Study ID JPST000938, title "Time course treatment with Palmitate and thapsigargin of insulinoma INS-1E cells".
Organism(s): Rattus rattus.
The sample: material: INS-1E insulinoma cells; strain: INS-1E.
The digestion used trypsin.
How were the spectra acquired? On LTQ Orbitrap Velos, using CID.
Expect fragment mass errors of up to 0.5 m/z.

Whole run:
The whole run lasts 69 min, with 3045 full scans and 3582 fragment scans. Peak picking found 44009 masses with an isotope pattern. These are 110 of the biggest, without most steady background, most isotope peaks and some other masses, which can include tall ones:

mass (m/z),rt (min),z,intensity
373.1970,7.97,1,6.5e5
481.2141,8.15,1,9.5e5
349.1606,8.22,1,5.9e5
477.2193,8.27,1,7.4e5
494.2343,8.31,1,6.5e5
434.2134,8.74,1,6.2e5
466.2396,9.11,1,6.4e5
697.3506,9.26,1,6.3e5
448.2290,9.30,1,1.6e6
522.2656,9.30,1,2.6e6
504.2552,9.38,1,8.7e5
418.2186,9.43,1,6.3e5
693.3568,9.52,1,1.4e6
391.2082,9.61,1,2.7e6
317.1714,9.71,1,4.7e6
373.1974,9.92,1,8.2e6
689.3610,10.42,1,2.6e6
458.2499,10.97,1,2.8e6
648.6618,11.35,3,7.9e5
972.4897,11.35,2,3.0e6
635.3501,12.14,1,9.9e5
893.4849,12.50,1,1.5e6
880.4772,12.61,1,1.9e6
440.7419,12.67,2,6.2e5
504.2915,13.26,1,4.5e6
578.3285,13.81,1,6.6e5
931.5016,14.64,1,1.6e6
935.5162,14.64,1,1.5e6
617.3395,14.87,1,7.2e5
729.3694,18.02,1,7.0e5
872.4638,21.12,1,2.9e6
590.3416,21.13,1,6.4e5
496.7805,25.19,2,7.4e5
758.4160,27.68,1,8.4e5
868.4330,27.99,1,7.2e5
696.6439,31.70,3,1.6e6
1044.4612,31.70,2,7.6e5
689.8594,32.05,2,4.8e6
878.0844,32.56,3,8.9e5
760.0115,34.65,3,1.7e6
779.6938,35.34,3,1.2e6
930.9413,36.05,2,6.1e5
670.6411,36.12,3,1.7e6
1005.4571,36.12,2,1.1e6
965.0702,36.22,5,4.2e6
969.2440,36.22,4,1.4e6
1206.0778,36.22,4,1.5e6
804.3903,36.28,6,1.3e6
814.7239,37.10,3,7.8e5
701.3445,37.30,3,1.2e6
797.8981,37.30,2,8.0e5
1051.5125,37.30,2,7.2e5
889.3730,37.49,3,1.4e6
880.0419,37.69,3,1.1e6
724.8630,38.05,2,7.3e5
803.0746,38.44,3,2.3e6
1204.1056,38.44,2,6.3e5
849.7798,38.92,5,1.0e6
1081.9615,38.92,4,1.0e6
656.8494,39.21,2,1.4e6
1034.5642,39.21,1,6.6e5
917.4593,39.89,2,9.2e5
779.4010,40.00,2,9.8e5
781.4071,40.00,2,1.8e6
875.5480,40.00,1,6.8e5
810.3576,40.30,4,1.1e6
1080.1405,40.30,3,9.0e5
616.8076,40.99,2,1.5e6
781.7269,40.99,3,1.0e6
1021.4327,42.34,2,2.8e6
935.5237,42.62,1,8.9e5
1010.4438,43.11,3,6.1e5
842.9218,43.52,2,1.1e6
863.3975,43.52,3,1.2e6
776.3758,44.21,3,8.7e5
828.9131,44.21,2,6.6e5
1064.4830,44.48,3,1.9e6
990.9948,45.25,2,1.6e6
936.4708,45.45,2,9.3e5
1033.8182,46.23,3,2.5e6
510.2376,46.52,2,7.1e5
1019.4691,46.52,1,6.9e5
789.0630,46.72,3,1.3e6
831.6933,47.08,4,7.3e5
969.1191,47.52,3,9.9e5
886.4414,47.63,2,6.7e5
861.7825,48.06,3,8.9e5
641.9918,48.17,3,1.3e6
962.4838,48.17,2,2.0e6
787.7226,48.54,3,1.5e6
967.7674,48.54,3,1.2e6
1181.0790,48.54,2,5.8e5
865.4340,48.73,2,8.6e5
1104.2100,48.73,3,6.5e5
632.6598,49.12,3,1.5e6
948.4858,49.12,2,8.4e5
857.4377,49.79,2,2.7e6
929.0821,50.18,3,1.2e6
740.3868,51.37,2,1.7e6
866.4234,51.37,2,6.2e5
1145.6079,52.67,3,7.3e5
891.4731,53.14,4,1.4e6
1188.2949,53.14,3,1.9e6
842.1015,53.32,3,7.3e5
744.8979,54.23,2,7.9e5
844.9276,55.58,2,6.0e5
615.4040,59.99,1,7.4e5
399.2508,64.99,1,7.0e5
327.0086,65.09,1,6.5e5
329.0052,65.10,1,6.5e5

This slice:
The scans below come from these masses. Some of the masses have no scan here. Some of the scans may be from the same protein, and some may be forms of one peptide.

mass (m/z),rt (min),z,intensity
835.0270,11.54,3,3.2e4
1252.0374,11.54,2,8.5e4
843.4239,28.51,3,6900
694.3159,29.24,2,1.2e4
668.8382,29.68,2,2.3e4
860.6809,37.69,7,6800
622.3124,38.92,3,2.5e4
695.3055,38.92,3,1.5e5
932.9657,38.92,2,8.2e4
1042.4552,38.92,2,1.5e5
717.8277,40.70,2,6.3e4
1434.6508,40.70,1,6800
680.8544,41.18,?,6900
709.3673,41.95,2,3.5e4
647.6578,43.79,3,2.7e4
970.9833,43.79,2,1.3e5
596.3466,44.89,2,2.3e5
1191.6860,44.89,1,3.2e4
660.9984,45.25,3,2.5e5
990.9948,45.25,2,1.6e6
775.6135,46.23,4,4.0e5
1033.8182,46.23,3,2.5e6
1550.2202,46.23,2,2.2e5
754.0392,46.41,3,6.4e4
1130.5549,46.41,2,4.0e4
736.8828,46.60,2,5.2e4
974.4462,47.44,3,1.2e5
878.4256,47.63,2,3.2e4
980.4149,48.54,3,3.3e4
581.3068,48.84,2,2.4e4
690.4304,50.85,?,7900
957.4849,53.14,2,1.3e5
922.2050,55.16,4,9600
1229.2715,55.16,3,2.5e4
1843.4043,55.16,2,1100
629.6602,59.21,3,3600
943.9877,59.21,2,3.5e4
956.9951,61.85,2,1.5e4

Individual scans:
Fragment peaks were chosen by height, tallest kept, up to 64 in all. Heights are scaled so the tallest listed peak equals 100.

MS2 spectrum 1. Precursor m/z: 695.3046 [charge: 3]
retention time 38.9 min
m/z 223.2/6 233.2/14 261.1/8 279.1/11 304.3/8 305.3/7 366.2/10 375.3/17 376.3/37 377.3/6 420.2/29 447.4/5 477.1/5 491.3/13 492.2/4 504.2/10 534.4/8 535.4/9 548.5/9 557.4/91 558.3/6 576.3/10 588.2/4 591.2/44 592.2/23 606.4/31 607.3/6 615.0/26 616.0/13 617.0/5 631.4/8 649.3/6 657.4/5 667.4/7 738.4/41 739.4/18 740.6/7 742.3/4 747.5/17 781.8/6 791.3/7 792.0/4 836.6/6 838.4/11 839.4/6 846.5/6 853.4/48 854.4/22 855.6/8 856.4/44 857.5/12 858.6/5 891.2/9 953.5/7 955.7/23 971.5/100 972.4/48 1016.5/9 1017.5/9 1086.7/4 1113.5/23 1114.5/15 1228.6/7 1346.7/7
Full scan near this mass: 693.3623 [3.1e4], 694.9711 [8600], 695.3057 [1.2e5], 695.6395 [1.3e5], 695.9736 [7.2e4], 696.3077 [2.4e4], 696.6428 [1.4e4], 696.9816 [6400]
Peptide call: [iTRAQ8plex]-DGESYDPYDFSEAER (prob. 99%)
Fragment matches:
y(2)	304.3
y(3)	375.3
y(4)	504.2
y(5)	591.2
y(6)	738.4
y(7)	853.4
y(8)	1016.5
y(9)	1113.5
y(9)++	557.4
y(10)	1228.6
y(10)++	615.0
b(1)	420.2
b(3)	606.4
b(5)	856.4
b(6)	971.5
b(9)	1346.7
b(10)++	747.5
b(13)++	891.2
b(14)++	955.7
y(9)-H2O++	548.5
b(3)-H2O	588.2
b(5)-H2O	838.4
b(6)-H2O	953.5
b(11)-H2O++	781.8
b(12)-H2O++	846.5
y(6) isotope	739.4
b(5)-H2O isotope	839.4
y(7) isotope	854.4
b(5) isotope	857.5
b(6) isotope	972.4
y(9) isotope	1114.5

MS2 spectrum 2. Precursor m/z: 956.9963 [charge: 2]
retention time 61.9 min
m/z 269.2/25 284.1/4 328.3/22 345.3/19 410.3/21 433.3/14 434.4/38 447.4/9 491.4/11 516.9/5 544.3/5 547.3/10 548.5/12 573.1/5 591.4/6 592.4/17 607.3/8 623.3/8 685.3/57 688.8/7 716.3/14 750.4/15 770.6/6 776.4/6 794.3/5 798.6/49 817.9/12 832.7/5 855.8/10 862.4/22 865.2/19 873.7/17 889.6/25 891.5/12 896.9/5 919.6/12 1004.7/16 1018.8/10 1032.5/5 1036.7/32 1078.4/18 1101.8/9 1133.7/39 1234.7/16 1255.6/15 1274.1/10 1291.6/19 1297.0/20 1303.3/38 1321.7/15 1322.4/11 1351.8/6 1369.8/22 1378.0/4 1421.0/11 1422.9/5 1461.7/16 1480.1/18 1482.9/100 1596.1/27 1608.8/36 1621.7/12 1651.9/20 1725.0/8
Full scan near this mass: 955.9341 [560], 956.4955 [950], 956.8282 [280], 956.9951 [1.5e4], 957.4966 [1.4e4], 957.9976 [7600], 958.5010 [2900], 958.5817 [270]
Peptide call: [iTRAQ8plex]-EGTPSLFDW[Dioxidation]LLELG (prob. 90%)
Fragment matches:
y(5)	544.3
y(11)	1321.7
y(12)	1422.9
y(13)	1480.1
b(1)	434.4
b(2)	491.4
b(3)	592.4
b(5)	776.4
b(6)	889.6
b(7)	1036.7
b(9)	1369.8
b(10)	1482.9
b(11)	1596.1
b(12)	1725.0
b(7)-H2O	1018.8
b(8)-H2O	1133.7
b(9)-H2O	1351.8

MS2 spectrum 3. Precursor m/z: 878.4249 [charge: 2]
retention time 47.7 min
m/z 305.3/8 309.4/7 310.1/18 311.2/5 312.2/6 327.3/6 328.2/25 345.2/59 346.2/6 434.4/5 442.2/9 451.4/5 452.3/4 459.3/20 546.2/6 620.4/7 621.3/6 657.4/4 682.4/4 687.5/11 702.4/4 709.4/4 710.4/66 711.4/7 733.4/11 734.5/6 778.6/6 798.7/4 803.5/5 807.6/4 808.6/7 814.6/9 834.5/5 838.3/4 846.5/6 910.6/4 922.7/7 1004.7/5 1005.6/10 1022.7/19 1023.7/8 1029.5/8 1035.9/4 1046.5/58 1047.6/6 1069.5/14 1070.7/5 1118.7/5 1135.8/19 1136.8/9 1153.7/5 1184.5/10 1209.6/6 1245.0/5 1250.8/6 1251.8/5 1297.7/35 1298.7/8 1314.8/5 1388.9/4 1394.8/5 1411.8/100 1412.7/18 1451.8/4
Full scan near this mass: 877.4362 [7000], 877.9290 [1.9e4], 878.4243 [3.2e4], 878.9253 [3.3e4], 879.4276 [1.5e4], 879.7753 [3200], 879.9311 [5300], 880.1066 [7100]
Peptide call: [iTRAQ8plex]-ELYPDFDLNPND (prob. 99%)
Fragment matches:
y(3)	345.2
y(4)	459.3
y(6)	687.5
y(7)	834.5
y(9)	1046.5
y(10)	1209.6
b(1)	434.4
b(3)	710.4
b(4)	807.6
b(5)	922.7
b(6)	1069.5
b(7)	1184.5
b(8)	1297.7
b(9)	1411.8
y(3)-NH3	328.2
y(4)-NH3	442.2
y(9)-NH3	1029.5
b(9)-NH3	1394.8
a(3)	682.4
b(3) isotope	711.4
y(9) isotope	1047.6
b(6) isotope	1070.7
b(8) isotope	1298.7
b(9) isotope	1412.7

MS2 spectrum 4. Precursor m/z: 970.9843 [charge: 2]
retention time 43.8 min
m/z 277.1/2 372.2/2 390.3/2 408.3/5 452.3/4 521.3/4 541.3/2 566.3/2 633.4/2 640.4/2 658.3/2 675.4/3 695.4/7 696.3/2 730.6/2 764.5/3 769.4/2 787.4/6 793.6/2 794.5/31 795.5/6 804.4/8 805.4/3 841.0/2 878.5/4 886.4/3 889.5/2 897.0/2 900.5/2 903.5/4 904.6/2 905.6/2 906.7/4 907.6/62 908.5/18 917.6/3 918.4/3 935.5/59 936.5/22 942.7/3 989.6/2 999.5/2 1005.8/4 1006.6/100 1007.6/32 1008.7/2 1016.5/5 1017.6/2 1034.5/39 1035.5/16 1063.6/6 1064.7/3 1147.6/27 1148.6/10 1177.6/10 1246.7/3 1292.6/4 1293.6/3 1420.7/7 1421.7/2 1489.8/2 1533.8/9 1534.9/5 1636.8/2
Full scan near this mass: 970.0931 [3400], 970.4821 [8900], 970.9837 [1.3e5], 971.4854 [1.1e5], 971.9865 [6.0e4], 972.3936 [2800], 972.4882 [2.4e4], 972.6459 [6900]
Peptide call: [iTRAQ8plex]-M[Oxidation]NEVIVGNDQLM[Oxidation]EI (prob. 99%)
Fragment matches:
y(3)	408.3
y(4)	521.3
y(6)	764.5
y(7)	878.5
y(8)	935.5
y(9)	1034.5
y(10)	1147.6
y(11)	1246.7
b(1)	452.3
b(2)	566.3
b(3)	695.4
b(4)	794.5
b(5)	907.6
b(6)	1006.6
b(7)	1063.6
b(8)	1177.6
b(9)	1292.6
b(10)	1420.7
b(11)	1533.8
y(3)-H2O	390.3
y(8)-H2O	917.6
y(8)-NH3	918.4
y(9)-H2O	1016.5
b(5)-H2O	889.5
b(6)-NH3	989.6
b(3) isotope	696.3
b(4) isotope	795.5
b(5) isotope	908.5
y(8) isotope	936.5
b(6) isotope	1007.6
y(9)-H2O isotope	1017.6
y(9) isotope	1035.5
b(7) isotope	1064.7
y(10) isotope	1148.6
b(9) isotope	1293.6
b(10) isotope	1421.7
b(11) isotope	1534.9

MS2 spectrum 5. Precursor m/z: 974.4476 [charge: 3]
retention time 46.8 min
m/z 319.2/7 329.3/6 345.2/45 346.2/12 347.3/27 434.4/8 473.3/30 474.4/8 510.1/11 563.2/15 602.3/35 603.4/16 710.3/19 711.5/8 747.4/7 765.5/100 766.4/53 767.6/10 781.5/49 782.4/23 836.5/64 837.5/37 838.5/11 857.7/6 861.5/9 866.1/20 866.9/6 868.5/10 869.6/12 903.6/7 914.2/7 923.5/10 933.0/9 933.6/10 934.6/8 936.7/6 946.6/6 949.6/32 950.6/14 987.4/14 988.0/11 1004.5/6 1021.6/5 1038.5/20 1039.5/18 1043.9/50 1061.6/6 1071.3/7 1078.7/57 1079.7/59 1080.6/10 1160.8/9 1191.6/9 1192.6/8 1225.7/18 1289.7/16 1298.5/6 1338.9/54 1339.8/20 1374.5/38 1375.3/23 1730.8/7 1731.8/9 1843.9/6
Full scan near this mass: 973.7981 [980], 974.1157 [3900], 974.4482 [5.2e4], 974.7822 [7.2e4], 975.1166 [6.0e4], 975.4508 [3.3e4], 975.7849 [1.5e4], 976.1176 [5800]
Peptide call: [iTRAQ8plex]-EEFASTC[Carbamidomethyl]P[Oxidation]DDEEIELAYEQVAR (prob. 70%); alternatively another sequence or form (prob. 30%)
Fragment matches:
y(3)	345.2
y(4)	473.3
y(5)	602.3
y(6)	765.5
y(7)	836.5
y(8)	949.6
y(9)	1078.7
y(10)	1191.6
y(18)++	1071.3
b(1)	434.4
b(2)	563.2
b(3)	710.3
b(4)	781.5
b(5)	868.5
b(12)	1730.8
b(12)++	866.1
b(13)	1843.9
b(14)++	987.4
b(15)++	1043.9
b(17)++	1160.8
b(20)++	1338.9
b(21)++	1374.5
y(6)-H2O	747.4
y(9)-NH3	1061.6
y(4) isotope	474.4
y(5) isotope	603.4
b(3) isotope	711.5
y(6) isotope	766.4
b(4) isotope	782.4
y(7) isotope	837.5
y(8) isotope	950.6
y(10) isotope	1192.6
b(12) isotope	1731.8

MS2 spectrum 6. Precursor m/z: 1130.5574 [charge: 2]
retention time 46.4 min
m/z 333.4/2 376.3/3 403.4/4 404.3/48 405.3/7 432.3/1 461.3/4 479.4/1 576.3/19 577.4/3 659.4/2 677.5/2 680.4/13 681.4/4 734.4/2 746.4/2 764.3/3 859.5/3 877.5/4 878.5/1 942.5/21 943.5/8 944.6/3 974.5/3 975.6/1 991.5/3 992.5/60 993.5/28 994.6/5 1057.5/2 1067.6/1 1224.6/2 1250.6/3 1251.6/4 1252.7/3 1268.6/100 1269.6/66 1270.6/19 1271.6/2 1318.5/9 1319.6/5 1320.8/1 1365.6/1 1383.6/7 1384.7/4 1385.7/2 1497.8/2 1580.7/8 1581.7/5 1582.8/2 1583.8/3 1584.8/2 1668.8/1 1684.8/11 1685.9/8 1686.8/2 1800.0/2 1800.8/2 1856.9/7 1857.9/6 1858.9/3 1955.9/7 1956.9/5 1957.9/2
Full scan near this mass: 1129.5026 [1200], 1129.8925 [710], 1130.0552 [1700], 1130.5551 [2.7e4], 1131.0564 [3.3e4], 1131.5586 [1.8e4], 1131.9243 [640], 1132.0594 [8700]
Peptide call: [iTRAQ8plex]-VGDTSLDPNDFDFTVTGR (prob. 99%)
Fragment matches:
y(4)	432.3
y(6)	680.4
y(8)	942.5
y(11)	1268.6
y(12)	1383.6
y(14)	1583.8
y(15)	1684.8
y(17)	1856.9
b(1)	404.3
b(2)	461.3
b(3)	576.3
b(5)	764.3
b(6)	877.5
b(7)	992.5
b(10)	1318.5
b(12)	1580.7
y(11)-H2O	1250.6
y(11)-NH3	1251.6
y(12)-H2O	1365.6
b(4)-H2O	659.4
b(5)-H2O	746.4
b(6)-H2O	859.5
b(7)-H2O	974.5
a(1)	376.3
b(1) isotope	405.3
b(3) isotope	577.4
y(6) isotope	681.4
b(6) isotope	878.5
y(8) isotope	943.5
b(7)-H2O isotope	975.6
b(7) isotope	993.5
y(11)-NH3 isotope	1252.7
y(11) isotope	1269.6
b(10) isotope	1319.6
y(12) isotope	1384.7
b(12) isotope	1581.7
y(14) isotope	1584.8
y(15) isotope	1685.9
y(17) isotope	1857.9

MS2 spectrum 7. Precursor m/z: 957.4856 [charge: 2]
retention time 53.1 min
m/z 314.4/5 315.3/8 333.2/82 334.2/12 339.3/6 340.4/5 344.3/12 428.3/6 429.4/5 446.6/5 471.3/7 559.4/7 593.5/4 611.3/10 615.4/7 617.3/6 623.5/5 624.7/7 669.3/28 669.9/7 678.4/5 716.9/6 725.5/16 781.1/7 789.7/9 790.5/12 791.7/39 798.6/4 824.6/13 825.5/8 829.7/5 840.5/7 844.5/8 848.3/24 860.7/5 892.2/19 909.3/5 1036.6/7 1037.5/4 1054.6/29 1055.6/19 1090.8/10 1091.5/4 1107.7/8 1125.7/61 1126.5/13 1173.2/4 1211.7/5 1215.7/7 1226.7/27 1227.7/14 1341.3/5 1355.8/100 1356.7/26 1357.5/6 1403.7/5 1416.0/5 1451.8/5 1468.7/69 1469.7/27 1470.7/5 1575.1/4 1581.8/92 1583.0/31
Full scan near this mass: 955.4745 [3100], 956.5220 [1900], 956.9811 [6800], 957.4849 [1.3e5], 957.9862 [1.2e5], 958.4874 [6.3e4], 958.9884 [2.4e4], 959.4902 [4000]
Peptide call: [iTRAQ8plex]-SW[Dioxidation]DVETATELLLSN (prob. 85%); alternatively another sequence or form (prob. 15%)
Fragment matches:
y(3)	333.2
y(4)	446.6
y(5)	559.4
y(7)	789.7
y(8)	860.7
y(10)	1090.8
b(3)	725.5
b(4)	824.6
b(6)	1054.6
b(7)	1125.7
b(8)	1226.7
b(9)	1355.8
b(10)	1468.7
b(11)	1581.8
y(3)-H2O	315.3
y(4)-H2O	428.3
b(6)-H2O	1036.6
b(7)-H2O	1107.7
b(4) isotope	825.5
b(6)-H2O isotope	1037.5
b(6) isotope	1055.6
b(7) isotope	1126.5
b(8) isotope	1227.7
b(9) isotope	1356.7
b(10) isotope	1469.7
b(11) isotope	1583.0

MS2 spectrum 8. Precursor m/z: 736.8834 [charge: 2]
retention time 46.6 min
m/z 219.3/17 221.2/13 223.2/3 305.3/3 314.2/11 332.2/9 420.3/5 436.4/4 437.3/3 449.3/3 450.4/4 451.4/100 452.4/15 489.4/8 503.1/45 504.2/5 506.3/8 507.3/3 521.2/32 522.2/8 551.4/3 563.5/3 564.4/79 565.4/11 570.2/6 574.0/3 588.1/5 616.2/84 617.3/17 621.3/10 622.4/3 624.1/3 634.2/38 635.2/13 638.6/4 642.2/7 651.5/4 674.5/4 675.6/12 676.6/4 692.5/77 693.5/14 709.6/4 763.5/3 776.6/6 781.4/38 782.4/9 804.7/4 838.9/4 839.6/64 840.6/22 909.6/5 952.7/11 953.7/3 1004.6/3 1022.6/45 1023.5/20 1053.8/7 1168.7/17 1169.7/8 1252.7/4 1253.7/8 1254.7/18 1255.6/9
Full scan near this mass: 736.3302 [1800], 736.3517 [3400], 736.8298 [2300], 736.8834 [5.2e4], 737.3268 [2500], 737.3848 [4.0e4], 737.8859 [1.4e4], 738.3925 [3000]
Peptide call: [Acetyl]-M[Oxidation]DDTLFQLK[iTRAQ8plex] (prob. 99%)
Fragment matches:
y(1)	451.4
y(2)	564.4
y(3)	692.5
y(4)	839.6
y(5)	952.7
y(6)	1053.8
y(7)	1168.7
b(4)	521.2
b(5)	634.2
b(6)	781.4
b(8)	1022.6
y(3)-H2O	674.5
y(3)-NH3	675.6
b(4)-H2O	503.1
b(5)-H2O	616.2
b(6)-H2O	763.5
b(8)-H2O	1004.6
y(1) isotope	452.4
b(4) isotope	522.2
y(2) isotope	565.4
b(5)-H2O isotope	617.3
b(5) isotope	635.2
y(3)-NH3 isotope	676.6
y(3) isotope	693.5
b(6) isotope	782.4
y(4) isotope	840.6
y(5) isotope	953.7
b(8) isotope	1023.5
y(7) isotope	1169.7

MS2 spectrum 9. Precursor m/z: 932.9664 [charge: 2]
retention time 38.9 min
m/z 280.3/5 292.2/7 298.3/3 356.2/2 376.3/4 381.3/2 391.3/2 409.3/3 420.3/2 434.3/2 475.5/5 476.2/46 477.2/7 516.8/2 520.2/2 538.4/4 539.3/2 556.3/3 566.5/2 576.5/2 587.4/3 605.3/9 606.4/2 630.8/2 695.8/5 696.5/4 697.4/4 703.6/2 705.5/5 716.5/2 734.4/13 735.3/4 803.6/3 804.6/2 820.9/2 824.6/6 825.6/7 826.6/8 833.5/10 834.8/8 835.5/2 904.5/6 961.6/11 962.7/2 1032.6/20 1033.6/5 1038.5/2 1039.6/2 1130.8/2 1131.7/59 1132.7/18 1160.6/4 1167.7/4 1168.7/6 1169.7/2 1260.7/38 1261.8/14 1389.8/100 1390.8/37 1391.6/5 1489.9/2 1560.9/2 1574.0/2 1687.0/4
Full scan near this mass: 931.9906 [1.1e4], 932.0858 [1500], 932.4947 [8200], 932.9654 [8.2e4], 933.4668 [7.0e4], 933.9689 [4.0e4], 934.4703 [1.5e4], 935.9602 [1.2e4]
Peptide call: [iTRAQ8plex]-AVTEGAQAVEEPSIC[Carbamidomethyl] (prob. 99%)
Fragment matches:
y(2)	292.2
y(4)	476.2
y(5)	605.3
y(6)	734.4
y(8)	904.5
y(11)	1160.6
b(1)	376.3
b(2)	475.5
b(3)	576.5
b(4)	705.5
b(7)	961.6
b(8)	1032.6
b(9)	1131.7
b(10)	1260.7
b(11)	1389.8
b(13)	1574.0
b(14)	1687.0
y(5)-H2O	587.4
b(6) or y(7)	833.5
y(4) isotope	477.2
y(5) isotope	606.4
y(6) isotope	735.3
b(7) isotope	962.7
b(8) isotope	1033.6
b(9) isotope	1132.7
b(10) isotope	1261.8

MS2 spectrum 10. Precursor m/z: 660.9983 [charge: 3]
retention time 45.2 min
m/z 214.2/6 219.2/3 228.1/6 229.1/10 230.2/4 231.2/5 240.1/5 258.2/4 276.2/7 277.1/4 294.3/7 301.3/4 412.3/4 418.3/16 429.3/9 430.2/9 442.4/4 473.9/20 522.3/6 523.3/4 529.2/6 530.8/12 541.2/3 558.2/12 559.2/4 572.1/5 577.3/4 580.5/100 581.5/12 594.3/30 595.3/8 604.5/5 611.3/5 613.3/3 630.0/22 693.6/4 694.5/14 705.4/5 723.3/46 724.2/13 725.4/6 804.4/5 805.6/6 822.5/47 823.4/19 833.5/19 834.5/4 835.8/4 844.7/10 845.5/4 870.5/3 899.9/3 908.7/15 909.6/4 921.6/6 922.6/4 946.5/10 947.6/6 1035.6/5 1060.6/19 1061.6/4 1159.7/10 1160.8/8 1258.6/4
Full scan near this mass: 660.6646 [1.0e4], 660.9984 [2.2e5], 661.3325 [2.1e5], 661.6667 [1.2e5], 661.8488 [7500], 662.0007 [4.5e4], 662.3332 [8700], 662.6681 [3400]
Peptide call: [iTRAQ8plex]-LGEDNINVVEGNEQF (prob. 99%)
Fragment matches:
y(2)	294.3
y(5)	594.3
y(6)	723.3
y(7)	822.5
y(8)	921.6
y(9)	1035.6
b(1)	418.3
b(3)	604.5
b(5)	833.5
b(6)	946.5
b(6)++	473.9
b(7)	1060.6
b(7)++	530.8
b(8)	1159.7
b(8)++	580.5
b(9)++	630.0
b(10)++	694.5
b(13)++	844.7
b(14)++	908.7
y(2)-H2O	276.2
y(5)-NH3	577.3
y(6)-H2O	705.4
y(5) isotope	595.3
y(6) isotope	724.2
y(7) isotope	823.4
b(5) isotope	834.5
y(8) isotope	922.6
b(6) isotope	947.6
b(7) isotope	1061.6
b(8) isotope	1160.8

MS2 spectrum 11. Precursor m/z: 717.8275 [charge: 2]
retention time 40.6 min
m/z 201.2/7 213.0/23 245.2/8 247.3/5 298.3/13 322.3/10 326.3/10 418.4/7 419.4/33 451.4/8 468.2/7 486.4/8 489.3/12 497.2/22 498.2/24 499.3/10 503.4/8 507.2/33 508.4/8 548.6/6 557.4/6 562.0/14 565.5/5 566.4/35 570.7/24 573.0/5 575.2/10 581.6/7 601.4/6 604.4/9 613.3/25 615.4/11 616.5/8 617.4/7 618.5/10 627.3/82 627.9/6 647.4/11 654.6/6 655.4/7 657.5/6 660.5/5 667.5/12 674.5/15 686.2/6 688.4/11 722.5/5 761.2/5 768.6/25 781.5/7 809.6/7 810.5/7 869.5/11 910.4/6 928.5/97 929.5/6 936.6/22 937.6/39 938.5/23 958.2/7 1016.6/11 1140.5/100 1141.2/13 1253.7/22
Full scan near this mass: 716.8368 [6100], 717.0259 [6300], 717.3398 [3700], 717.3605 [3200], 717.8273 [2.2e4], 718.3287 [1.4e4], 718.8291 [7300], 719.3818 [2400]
Peptide call: [iTRAQ8plex]-NFSDC[Carbamidomethyl]PDIY (prob. 99%)
Fragment matches:
y(4)	507.2
y(5)	667.5
y(7)	869.5
y(8)	1016.6
b(1)	419.4
b(2)	566.4
b(4)	768.6
b(5)	928.5
b(7)	1140.5
b(8)	1253.7
y(4)-H2O	489.3
b(5)-H2O	910.4
b(5) isotope	929.5

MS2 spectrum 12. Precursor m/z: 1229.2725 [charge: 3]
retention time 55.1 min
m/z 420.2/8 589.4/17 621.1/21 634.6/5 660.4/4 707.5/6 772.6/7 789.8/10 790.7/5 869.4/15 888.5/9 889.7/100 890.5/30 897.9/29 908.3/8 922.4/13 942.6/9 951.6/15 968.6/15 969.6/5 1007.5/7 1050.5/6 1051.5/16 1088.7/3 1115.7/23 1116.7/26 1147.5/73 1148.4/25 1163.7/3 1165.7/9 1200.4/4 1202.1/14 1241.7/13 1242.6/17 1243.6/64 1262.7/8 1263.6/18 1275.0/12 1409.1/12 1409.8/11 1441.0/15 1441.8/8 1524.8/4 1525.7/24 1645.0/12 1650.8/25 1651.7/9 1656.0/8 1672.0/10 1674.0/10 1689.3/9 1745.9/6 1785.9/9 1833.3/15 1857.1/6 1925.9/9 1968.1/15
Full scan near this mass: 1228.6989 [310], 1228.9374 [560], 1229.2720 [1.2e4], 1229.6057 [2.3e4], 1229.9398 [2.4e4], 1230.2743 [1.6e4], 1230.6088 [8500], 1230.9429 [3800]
Peptide call: [iTRAQ8plex]-DIEQVPQQPTYVQALFDFDPQEDGELGFR (prob. 90%)
Fragment matches:
y(8)	922.4
y(9)	1050.5
y(10)	1147.5
y(11)	1262.7
y(12)	1409.8
y(13)	1524.8
y(14)	1672.0
b(1)	420.2
b(5)	889.7
b(8)	1242.6
b(10)	1441.0
b(14)++	951.6
y(6)-H2O	660.4
b(4)-H2O	772.6
b(6)-H2O	968.6
b(14)-H2O++	942.6
b(27)-H2O++	1674.0
a(3)	634.6
y(10) isotope	1148.4
b(10) isotope	1441.8

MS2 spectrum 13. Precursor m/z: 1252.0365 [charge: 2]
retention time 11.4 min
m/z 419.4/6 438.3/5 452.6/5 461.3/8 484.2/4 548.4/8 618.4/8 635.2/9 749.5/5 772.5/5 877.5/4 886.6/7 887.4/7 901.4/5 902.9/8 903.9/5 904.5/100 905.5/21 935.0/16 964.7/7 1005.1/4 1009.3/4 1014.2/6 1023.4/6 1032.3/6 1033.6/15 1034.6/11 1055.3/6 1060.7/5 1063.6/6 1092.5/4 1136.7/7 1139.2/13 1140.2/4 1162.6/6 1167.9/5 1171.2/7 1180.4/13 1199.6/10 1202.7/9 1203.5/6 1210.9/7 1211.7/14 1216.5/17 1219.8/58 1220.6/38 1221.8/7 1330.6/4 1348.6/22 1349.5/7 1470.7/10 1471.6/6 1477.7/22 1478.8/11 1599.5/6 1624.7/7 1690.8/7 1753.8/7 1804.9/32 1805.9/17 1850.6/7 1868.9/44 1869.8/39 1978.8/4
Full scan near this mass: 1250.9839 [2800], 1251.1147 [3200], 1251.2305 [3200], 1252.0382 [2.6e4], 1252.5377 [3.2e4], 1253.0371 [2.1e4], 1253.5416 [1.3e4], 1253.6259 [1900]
Peptide call: [iTRAQ8plex]-RSGPSDEGEEEM[Oxidation]EDGTVTNGS (prob. 99%)
Fragment matches:
y(7)	635.2
y(14)	1470.7
y(15)	1599.5
b(1)	461.3
b(2)	548.4
b(6)	904.5
b(7)	1033.6
b(9)	1219.8
b(10)	1348.6
b(11)	1477.7
b(12)	1624.7
b(13)	1753.8
b(13)++	877.5
b(14)	1868.9
b(14)++	935.0
b(17)++	1063.6
b(20)++	1199.6
y(7)-NH3	618.4
y(10)-NH3	1009.3
b(5)-NH3	772.5
b(6)-H2O	886.6
b(6)-NH3	887.4
b(9)-NH3	1202.7
b(10)-H2O	1330.6
b(6) isotope	905.5
b(7) isotope	1034.6
b(9)-NH3 isotope	1203.5
b(10) isotope	1349.5
y(14) isotope	1471.6
b(11) isotope	1478.8
b(14) isotope	1869.8

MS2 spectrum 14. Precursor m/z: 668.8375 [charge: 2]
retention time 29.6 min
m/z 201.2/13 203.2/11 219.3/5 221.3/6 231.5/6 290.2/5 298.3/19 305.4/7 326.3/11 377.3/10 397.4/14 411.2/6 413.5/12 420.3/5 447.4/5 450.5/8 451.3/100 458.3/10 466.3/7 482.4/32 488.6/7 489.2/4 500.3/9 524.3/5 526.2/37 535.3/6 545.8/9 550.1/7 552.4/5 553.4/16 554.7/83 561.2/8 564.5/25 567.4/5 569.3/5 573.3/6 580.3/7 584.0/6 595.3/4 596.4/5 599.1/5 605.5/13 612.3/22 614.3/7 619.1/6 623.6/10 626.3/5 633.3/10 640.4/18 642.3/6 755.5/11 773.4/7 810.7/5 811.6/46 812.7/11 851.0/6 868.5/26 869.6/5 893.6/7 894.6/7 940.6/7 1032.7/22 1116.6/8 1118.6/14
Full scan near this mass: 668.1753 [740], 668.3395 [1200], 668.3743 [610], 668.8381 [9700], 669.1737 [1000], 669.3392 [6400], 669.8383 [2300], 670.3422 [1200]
Peptide call: [Acetyl]-ADPAEC[Carbamidomethyl]SIK[iTRAQ8plex] (prob. 98%)
Fragment matches:
y(1)	451.3
y(2)	564.5
y(4)	811.6
y(5)	940.6
y(7)++	554.7
y(8)++	612.3
b(3)	326.3
b(4)	397.4
b(5)	526.2
b(7)	773.4
b(7)-H2O	755.5
b(8)-H2O	868.5
a(2)	201.2
a(3)	298.3
y(4) isotope	812.7
b(8)-H2O isotope	869.6

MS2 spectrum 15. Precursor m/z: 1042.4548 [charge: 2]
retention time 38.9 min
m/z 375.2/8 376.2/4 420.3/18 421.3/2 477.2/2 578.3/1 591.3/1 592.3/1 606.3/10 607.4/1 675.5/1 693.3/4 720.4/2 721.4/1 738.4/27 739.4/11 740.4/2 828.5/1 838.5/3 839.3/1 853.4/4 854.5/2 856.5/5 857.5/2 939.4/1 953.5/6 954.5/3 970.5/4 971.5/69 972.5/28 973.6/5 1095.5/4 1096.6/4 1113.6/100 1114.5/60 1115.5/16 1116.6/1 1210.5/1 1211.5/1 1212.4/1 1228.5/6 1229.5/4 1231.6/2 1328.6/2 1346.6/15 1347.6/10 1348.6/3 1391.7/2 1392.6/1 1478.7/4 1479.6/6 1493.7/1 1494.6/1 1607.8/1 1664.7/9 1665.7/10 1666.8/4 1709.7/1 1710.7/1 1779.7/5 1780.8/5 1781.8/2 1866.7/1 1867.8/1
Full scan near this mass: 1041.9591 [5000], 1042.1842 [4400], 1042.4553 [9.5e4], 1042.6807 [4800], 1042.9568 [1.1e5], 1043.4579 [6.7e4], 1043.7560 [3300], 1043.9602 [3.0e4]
The same neutral mass as scan 1, at another charge and at about the same time. Recurring here: scan 1's b(6), b(9), y(3), y(5), y(6), y(7), y(9) and y(10).
Peptide call: [iTRAQ8plex]-DGESYDPYDFSEAER (prob. 99%)
Fragment matches:
y(3)	375.2
y(5)	591.3
y(6)	738.4
y(7)	853.4
y(9)	1113.6
y(10)	1228.5
y(11)	1391.7
y(12)	1478.7
y(14)	1664.7
b(1)	420.3
b(3)	606.3
b(4)	693.3
b(5)	856.5
b(6)	971.5
b(8)	1231.6
b(9)	1346.6
b(10)	1493.7
b(13)	1780.8
y(9)-H2O	1095.5
y(10)-H2O	1210.5
b(5)-H2O	838.5
b(6)-H2O	953.5
a(3)	578.3
b(1) isotope	421.3
b(3) isotope	607.4
y(6) isotope	739.4
b(5)-H2O isotope	839.3
y(7) isotope	854.5
b(5) isotope	857.5
b(6)-H2O isotope	954.5
b(6) isotope	972.5
y(9) isotope	1114.5
y(10) isotope	1229.5
b(9) isotope	1347.6
y(11) isotope	1392.6
b(10) isotope	1494.6
y(14) isotope	1665.7
b(13) isotope	1781.8

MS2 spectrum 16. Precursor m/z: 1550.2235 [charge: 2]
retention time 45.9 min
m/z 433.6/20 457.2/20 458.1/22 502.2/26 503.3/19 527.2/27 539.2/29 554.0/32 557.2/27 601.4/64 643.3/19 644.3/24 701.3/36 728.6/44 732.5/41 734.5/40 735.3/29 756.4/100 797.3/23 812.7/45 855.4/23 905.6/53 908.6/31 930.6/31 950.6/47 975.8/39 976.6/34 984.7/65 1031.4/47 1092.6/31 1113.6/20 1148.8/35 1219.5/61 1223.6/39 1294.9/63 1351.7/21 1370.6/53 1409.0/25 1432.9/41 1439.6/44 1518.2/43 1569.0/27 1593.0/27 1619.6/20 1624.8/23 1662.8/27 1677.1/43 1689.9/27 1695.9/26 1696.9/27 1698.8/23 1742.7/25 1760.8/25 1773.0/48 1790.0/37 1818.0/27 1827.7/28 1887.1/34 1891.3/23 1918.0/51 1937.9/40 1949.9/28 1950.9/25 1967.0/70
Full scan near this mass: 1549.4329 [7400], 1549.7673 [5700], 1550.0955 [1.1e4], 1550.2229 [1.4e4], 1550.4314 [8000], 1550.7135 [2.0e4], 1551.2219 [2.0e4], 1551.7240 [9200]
Peptide call: [Acetyl]-DDDIAALVVDNGSGM[Oxidation]C[Carbamidomethyl]K[iTRAQ8plex]AGFAGDDAPR (prob. 90%)
Fragment matches:
y(4)	458.1
y(7)	701.3
y(9)	905.6
y(11)	1409.0
y(12)	1569.0
y(14)	1773.0
y(15)++	930.6
b(6)	643.3
b(7)	756.4
b(8)	855.4
y(13)-NH3	1698.8
b(12)-NH3	1223.6

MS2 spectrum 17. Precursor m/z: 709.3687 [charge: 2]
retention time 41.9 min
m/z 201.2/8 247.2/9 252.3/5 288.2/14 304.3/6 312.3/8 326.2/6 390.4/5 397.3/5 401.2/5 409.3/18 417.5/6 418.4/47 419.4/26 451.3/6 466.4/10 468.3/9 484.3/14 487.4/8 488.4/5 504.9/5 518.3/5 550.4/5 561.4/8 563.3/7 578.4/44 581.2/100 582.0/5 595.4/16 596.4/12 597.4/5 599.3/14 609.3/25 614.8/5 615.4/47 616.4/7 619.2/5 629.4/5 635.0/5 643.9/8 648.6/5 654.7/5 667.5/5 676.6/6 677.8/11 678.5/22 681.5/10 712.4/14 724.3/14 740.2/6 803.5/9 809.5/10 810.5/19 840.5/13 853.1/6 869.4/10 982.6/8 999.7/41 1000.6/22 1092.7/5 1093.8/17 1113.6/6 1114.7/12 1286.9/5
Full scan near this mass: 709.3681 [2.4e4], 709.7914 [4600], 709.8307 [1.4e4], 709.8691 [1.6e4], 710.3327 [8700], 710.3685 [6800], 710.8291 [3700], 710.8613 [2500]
Peptide call: [iTRAQ8plex]-LC[Carbamidomethyl]QPPVDGDL (prob. 99%)
Fragment matches:
y(2)	247.2
y(3)	304.3
y(5)	518.3
y(6)	615.4
y(7)	712.4
y(8)	840.5
y(9)	1000.6
b(1)	418.4
b(2)	578.4
b(4)	803.5
b(6)	999.7
b(7)	1114.7
y(4)-H2O	401.2
b(2)-NH3	561.4
a(1)	390.4
a(2)	550.4
a(3)	678.5
y(9)-H2O or b(6)-NH3	982.6
y(6) isotope	616.4

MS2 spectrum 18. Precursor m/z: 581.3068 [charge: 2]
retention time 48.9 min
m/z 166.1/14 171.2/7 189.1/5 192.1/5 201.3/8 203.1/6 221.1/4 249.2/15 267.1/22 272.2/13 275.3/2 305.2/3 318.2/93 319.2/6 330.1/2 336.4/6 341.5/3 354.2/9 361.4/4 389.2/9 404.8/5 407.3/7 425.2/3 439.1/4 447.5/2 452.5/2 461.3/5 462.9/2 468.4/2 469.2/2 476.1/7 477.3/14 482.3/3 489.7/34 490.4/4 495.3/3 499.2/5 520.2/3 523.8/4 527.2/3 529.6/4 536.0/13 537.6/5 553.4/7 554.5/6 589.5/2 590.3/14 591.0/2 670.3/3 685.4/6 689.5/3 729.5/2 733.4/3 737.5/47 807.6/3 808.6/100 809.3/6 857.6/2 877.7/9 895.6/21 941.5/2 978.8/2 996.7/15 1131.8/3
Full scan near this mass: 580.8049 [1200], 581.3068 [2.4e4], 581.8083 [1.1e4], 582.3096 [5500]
Peptide call: [iTRAQ8plex]-GDLFASTF (prob. 99%)
Fragment matches:
y(1)	166.1
y(2)	267.1
y(3)	354.2
y(4)	425.2
y(6)	685.4
b(2)	477.3
b(3)	590.3
b(4)	737.5
b(5)	808.6
b(6)	895.6
b(7)	996.7
y(2)-H2O	249.2
y(4)-H2O	407.3
b(6)-H2O	877.7
b(7)-H2O	978.8

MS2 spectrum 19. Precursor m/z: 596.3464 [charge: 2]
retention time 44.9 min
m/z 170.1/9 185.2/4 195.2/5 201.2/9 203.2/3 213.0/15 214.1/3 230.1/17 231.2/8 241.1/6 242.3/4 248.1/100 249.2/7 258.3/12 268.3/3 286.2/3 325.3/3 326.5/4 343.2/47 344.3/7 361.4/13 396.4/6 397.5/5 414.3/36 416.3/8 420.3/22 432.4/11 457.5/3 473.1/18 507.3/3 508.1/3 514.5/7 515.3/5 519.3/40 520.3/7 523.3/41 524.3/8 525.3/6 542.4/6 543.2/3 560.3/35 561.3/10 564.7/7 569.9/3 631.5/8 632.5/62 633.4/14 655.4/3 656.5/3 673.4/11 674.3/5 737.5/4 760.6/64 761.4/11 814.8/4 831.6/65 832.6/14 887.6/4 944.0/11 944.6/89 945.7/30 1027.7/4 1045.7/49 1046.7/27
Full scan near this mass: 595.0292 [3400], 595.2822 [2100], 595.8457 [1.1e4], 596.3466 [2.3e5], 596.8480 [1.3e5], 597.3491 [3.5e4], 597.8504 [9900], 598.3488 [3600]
Peptide call: [iTRAQ8plex]-DVIQALTQ (prob. 99%)
Fragment matches:
y(2)	248.1
y(3)	361.4
y(4)	432.4
y(5)	560.3
y(6)	673.4
b(1)	420.3
b(2)	519.3
b(3)	632.5
b(4)	760.6
b(5)	831.6
b(6)	944.6
b(7)	1045.7
y(2)-H2O	230.1
y(3)-H2O	343.2
y(5)-H2O	542.4
y(6)-H2O	655.4
b(7)-H2O	1027.7
b(2) isotope	520.3
y(5) isotope	561.3
b(3) isotope	633.4
y(6) isotope	674.3
b(4) isotope	761.4
b(5) isotope	832.6
b(6) isotope	945.7
b(7) isotope	1046.7

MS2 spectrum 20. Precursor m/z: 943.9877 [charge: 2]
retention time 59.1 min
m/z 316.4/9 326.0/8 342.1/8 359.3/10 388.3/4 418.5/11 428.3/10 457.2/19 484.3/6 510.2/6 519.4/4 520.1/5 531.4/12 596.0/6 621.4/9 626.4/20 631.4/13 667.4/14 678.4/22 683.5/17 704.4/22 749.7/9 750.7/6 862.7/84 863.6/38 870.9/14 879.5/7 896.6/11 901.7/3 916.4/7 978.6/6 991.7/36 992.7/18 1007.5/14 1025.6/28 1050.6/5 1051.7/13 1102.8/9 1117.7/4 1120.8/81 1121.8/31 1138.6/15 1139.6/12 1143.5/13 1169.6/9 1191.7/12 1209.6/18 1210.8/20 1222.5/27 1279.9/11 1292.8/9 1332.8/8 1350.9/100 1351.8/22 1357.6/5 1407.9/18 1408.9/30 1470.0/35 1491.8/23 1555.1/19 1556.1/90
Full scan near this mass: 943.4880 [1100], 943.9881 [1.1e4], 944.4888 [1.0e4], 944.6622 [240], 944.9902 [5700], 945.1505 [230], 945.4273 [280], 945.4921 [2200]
Peptide call: [iTRAQ8plex]-LLFAIEETEGFGQE (prob. 99%)
Fragment matches:
y(8)	896.6
y(9)	1025.6
y(10)	1138.6
y(11)	1209.6
y(13)	1470.0
b(1)	418.5
b(2)	531.4
b(4)	749.7
b(5)	862.7
b(6)	991.7
b(7)	1120.8
b(9)	1350.9
b(10)	1407.9
b(11)	1555.1
y(5)-H2O	519.4
y(8)-NH3	879.5
y(9)-H2O	1007.5
y(11)-H2O	1191.7
b(7)-H2O	1102.8
b(9)-H2O	1332.8
b(5) isotope	863.6
b(6) isotope	992.7
b(7) isotope	1121.8
y(10) isotope	1139.6
b(9) isotope	1351.8

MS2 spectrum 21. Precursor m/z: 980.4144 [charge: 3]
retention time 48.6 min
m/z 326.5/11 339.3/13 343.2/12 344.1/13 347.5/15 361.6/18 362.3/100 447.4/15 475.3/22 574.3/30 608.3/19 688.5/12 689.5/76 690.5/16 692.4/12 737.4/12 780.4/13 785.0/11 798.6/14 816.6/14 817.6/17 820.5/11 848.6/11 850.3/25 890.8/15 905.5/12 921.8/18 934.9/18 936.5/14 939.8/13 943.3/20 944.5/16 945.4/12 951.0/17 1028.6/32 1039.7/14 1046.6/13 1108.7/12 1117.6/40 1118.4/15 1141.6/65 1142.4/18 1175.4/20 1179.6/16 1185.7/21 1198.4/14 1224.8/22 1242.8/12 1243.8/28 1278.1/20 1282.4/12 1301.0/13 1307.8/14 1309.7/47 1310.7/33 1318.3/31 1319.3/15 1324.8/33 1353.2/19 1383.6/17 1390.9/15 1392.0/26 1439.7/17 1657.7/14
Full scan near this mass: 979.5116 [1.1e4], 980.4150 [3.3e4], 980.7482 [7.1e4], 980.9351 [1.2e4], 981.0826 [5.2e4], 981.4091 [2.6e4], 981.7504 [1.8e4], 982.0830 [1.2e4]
Peptide call: [iTRAQ8plex]-YEPYGM[Oxidation]YSDDDANSDASSVC[Carbamidomethyl]SER as its M+1 isotope (prob. 25%); alternatively [iTRAQ8plex]-YEP[Oxidation]YGMYSDDDANSDASSVC[Carbamidomethyl]SER as its M+1 isotope (prob. 5%); alternatively another sequence or form (prob. 70%)
Same sequence; the site is what is uncertain.
Fragment matches (top candidate):
y(6)	737.4
y(12)	1282.4
y(17)++	939.8
b(13)++	921.8
b(21)++	1318.3
b(19)-H2O++	1185.7

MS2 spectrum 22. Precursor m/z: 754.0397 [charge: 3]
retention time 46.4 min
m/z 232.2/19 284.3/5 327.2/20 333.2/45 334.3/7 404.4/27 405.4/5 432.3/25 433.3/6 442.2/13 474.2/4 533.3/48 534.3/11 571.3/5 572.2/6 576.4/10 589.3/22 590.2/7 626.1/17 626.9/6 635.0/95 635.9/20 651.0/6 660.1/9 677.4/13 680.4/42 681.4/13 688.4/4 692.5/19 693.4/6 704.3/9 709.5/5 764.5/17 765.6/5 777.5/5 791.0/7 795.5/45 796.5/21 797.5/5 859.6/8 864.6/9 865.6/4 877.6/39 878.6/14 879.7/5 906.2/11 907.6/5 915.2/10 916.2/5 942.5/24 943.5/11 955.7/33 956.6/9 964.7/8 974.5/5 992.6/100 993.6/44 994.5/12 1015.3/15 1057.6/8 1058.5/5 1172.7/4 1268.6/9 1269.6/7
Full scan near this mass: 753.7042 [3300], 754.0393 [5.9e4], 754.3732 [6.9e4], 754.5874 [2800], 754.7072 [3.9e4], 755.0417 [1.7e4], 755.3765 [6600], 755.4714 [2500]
Same neutral mass as scan 6, at another charge and at about the same time. The peaks in common include that scan's b(3), b(5), b(6), b(7), y(4), y(6), y(8) and y(11).
Peptide call: [iTRAQ8plex]-VGDTSLDPNDFDFTVTGR (prob. 99%)
Fragment matches:
y(2)	232.2
y(3)	333.2
y(4)	432.3
y(5)	533.3
y(6)	680.4
y(7)	795.5
y(8)	942.5
y(9)	1057.6
y(11)	1268.6
y(11)++	635.0
y(12)++	692.5
b(1)	404.4
b(3)	576.4
b(4)	677.4
b(5)	764.5
b(6)	877.6
b(7)	992.6
b(10)++	660.1
b(12)++	791.0
b(13)++	864.6
b(14)++	915.2
b(16)++	1015.3
y(7)-H2O	777.5
b(6)-H2O	859.6
b(7)-H2O	974.5
b(10)-H2O++	651.0
b(14)-H2O++	906.2
b(15)-H2O++	955.7
b(1) isotope	405.4
y(5) isotope	534.3
y(6) isotope	681.4
b(5) isotope	765.6
y(7) isotope	796.5
b(6) isotope	878.6
y(8) isotope	943.5
b(7) isotope	993.6
y(9) isotope	1058.5
y(11) isotope	1269.6

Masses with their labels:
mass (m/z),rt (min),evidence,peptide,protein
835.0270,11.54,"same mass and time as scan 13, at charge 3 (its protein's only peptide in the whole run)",[iTRAQ8plex]-RSGPSDEGEEEM[Oxidation]EDGTVTNGS,Snrpa1 (rests on one peptide)
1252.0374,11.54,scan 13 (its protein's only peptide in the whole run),[iTRAQ8plex]-RSGPSDEGEEEM[Oxidation]EDGTVTNGS,Snrpa1 (rests on one peptide)
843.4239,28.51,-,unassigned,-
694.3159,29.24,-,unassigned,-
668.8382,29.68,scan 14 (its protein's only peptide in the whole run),[Acetyl]-ADPAEC[Carbamidomethyl]SIK[iTRAQ8plex],Kif5c (rests on one peptide)
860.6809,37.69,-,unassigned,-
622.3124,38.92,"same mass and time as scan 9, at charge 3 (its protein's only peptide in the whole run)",[iTRAQ8plex]-AVTEGAQAVEEPSIC[Carbamidomethyl],Ndufs1 (rests on one peptide)
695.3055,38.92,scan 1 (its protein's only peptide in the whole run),[iTRAQ8plex]-DGESYDPYDFSEAER,Mcm3 (rests on one peptide)
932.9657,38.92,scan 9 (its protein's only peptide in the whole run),[iTRAQ8plex]-AVTEGAQAVEEPSIC[Carbamidomethyl],Ndufs1 (rests on one peptide)
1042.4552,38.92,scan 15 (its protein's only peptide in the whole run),[iTRAQ8plex]-DGESYDPYDFSEAER,Mcm3 (rests on one peptide)
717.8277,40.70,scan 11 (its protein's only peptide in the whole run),[iTRAQ8plex]-NFSDC[Carbamidomethyl]PDIY,Osbpl2 (rests on one peptide)
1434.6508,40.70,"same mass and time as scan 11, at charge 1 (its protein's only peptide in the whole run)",[iTRAQ8plex]-NFSDC[Carbamidomethyl]PDIY,Osbpl2 (rests on one peptide)
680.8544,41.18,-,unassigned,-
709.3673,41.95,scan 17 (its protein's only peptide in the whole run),[iTRAQ8plex]-LC[Carbamidomethyl]QPPVDGDL,Prex1 (rests on one peptide)
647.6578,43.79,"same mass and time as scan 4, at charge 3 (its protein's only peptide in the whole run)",[iTRAQ8plex]-M[Oxidation]NEVIVGNDQLM[Oxidation]EI,Eif2b3 (rests on one peptide)
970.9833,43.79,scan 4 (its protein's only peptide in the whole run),[iTRAQ8plex]-M[Oxidation]NEVIVGNDQLM[Oxidation]EI,Eif2b3 (rests on one peptide)
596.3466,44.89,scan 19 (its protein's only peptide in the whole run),[iTRAQ8plex]-DVIQALTQ,Ap3b2 (rests on one peptide)
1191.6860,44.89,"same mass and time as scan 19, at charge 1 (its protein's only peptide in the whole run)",[iTRAQ8plex]-DVIQALTQ,Ap3b2 (rests on one peptide)
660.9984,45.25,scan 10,[iTRAQ8plex]-LGEDNINVVEGNEQF,"PRSS1 of Bos taurus, a contaminant"
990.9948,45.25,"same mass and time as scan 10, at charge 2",[iTRAQ8plex]-LGEDNINVVEGNEQF,"PRSS1 of Bos taurus, a contaminant"
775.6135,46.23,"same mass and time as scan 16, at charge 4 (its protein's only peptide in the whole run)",[Acetyl]-DDDIAALVVDNGSGM[Oxidation]C[Carbamidomethyl]K[iTRAQ8plex]AGFAGDDAPR,Actb (rests on one peptide)
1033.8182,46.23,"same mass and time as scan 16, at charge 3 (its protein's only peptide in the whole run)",[Acetyl]-DDDIAALVVDNGSGM[Oxidation]C[Carbamidomethyl]K[iTRAQ8plex]AGFAGDDAPR,Actb (rests on one peptide)
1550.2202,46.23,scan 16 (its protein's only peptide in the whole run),[Acetyl]-DDDIAALVVDNGSGM[Oxidation]C[Carbamidomethyl]K[iTRAQ8plex]AGFAGDDAPR,Actb (rests on one peptide)
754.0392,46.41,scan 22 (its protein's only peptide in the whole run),[iTRAQ8plex]-VGDTSLDPNDFDFTVTGR,Mecp2 (rests on one peptide)
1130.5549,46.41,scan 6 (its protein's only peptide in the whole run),[iTRAQ8plex]-VGDTSLDPNDFDFTVTGR,Mecp2 (rests on one peptide)
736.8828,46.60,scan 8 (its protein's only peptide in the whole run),[Acetyl]-M[Oxidation]DDTLFQLK[iTRAQ8plex],"Procollagen (Type III) N-endopeptidase (Predicted), isoform CRA_b (A6IZW3) (rests on one peptide)"
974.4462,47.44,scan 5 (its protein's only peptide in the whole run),[iTRAQ8plex]-EEFASTC[Carbamidomethyl]P[Oxidation]DDEEIELAYEQVAR (uncertain),"Clic1, if the peptide is right (rests on one peptide)"
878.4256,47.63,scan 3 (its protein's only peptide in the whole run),[iTRAQ8plex]-ELYPDFDLNPND,Swi5 (rests on one peptide)
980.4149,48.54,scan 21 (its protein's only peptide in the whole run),[iTRAQ8plex]-YEPYGM[Oxidation]YSDDDANSDASSVC[Carbamidomethyl]SER as its M+1 isotope (only a guess),"Clasp1, if the peptide is right (rests on one peptide)"
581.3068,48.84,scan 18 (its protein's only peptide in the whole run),[iTRAQ8plex]-GDLFASTF,Ankfy1 (rests on one peptide)
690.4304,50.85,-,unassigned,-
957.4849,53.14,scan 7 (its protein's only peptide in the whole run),[iTRAQ8plex]-SW[Dioxidation]DVETATELLLSN,Ube2k (rests on one peptide)
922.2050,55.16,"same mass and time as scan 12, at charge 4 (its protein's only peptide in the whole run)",[iTRAQ8plex]-DIEQVPQQPTYVQALFDFDPQEDGELGFR,Grb2 (rests on one peptide)
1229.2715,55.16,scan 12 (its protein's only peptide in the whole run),[iTRAQ8plex]-DIEQVPQQPTYVQALFDFDPQEDGELGFR,Grb2 (rests on one peptide)
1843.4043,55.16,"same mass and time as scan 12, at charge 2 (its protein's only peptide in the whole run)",[iTRAQ8plex]-DIEQVPQQPTYVQALFDFDPQEDGELGFR,Grb2 (rests on one peptide)
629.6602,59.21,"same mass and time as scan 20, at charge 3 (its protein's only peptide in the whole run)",[iTRAQ8plex]-LLFAIEETEGFGQE,Wwp1 (rests on one peptide)
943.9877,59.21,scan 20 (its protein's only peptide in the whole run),[iTRAQ8plex]-LLFAIEETEGFGQE,Wwp1 (rests on one peptide)
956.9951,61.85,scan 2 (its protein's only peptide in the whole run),[iTRAQ8plex]-EGTPSLFDW[Dioxidation]LLELG,Sphkap (rests on one peptide)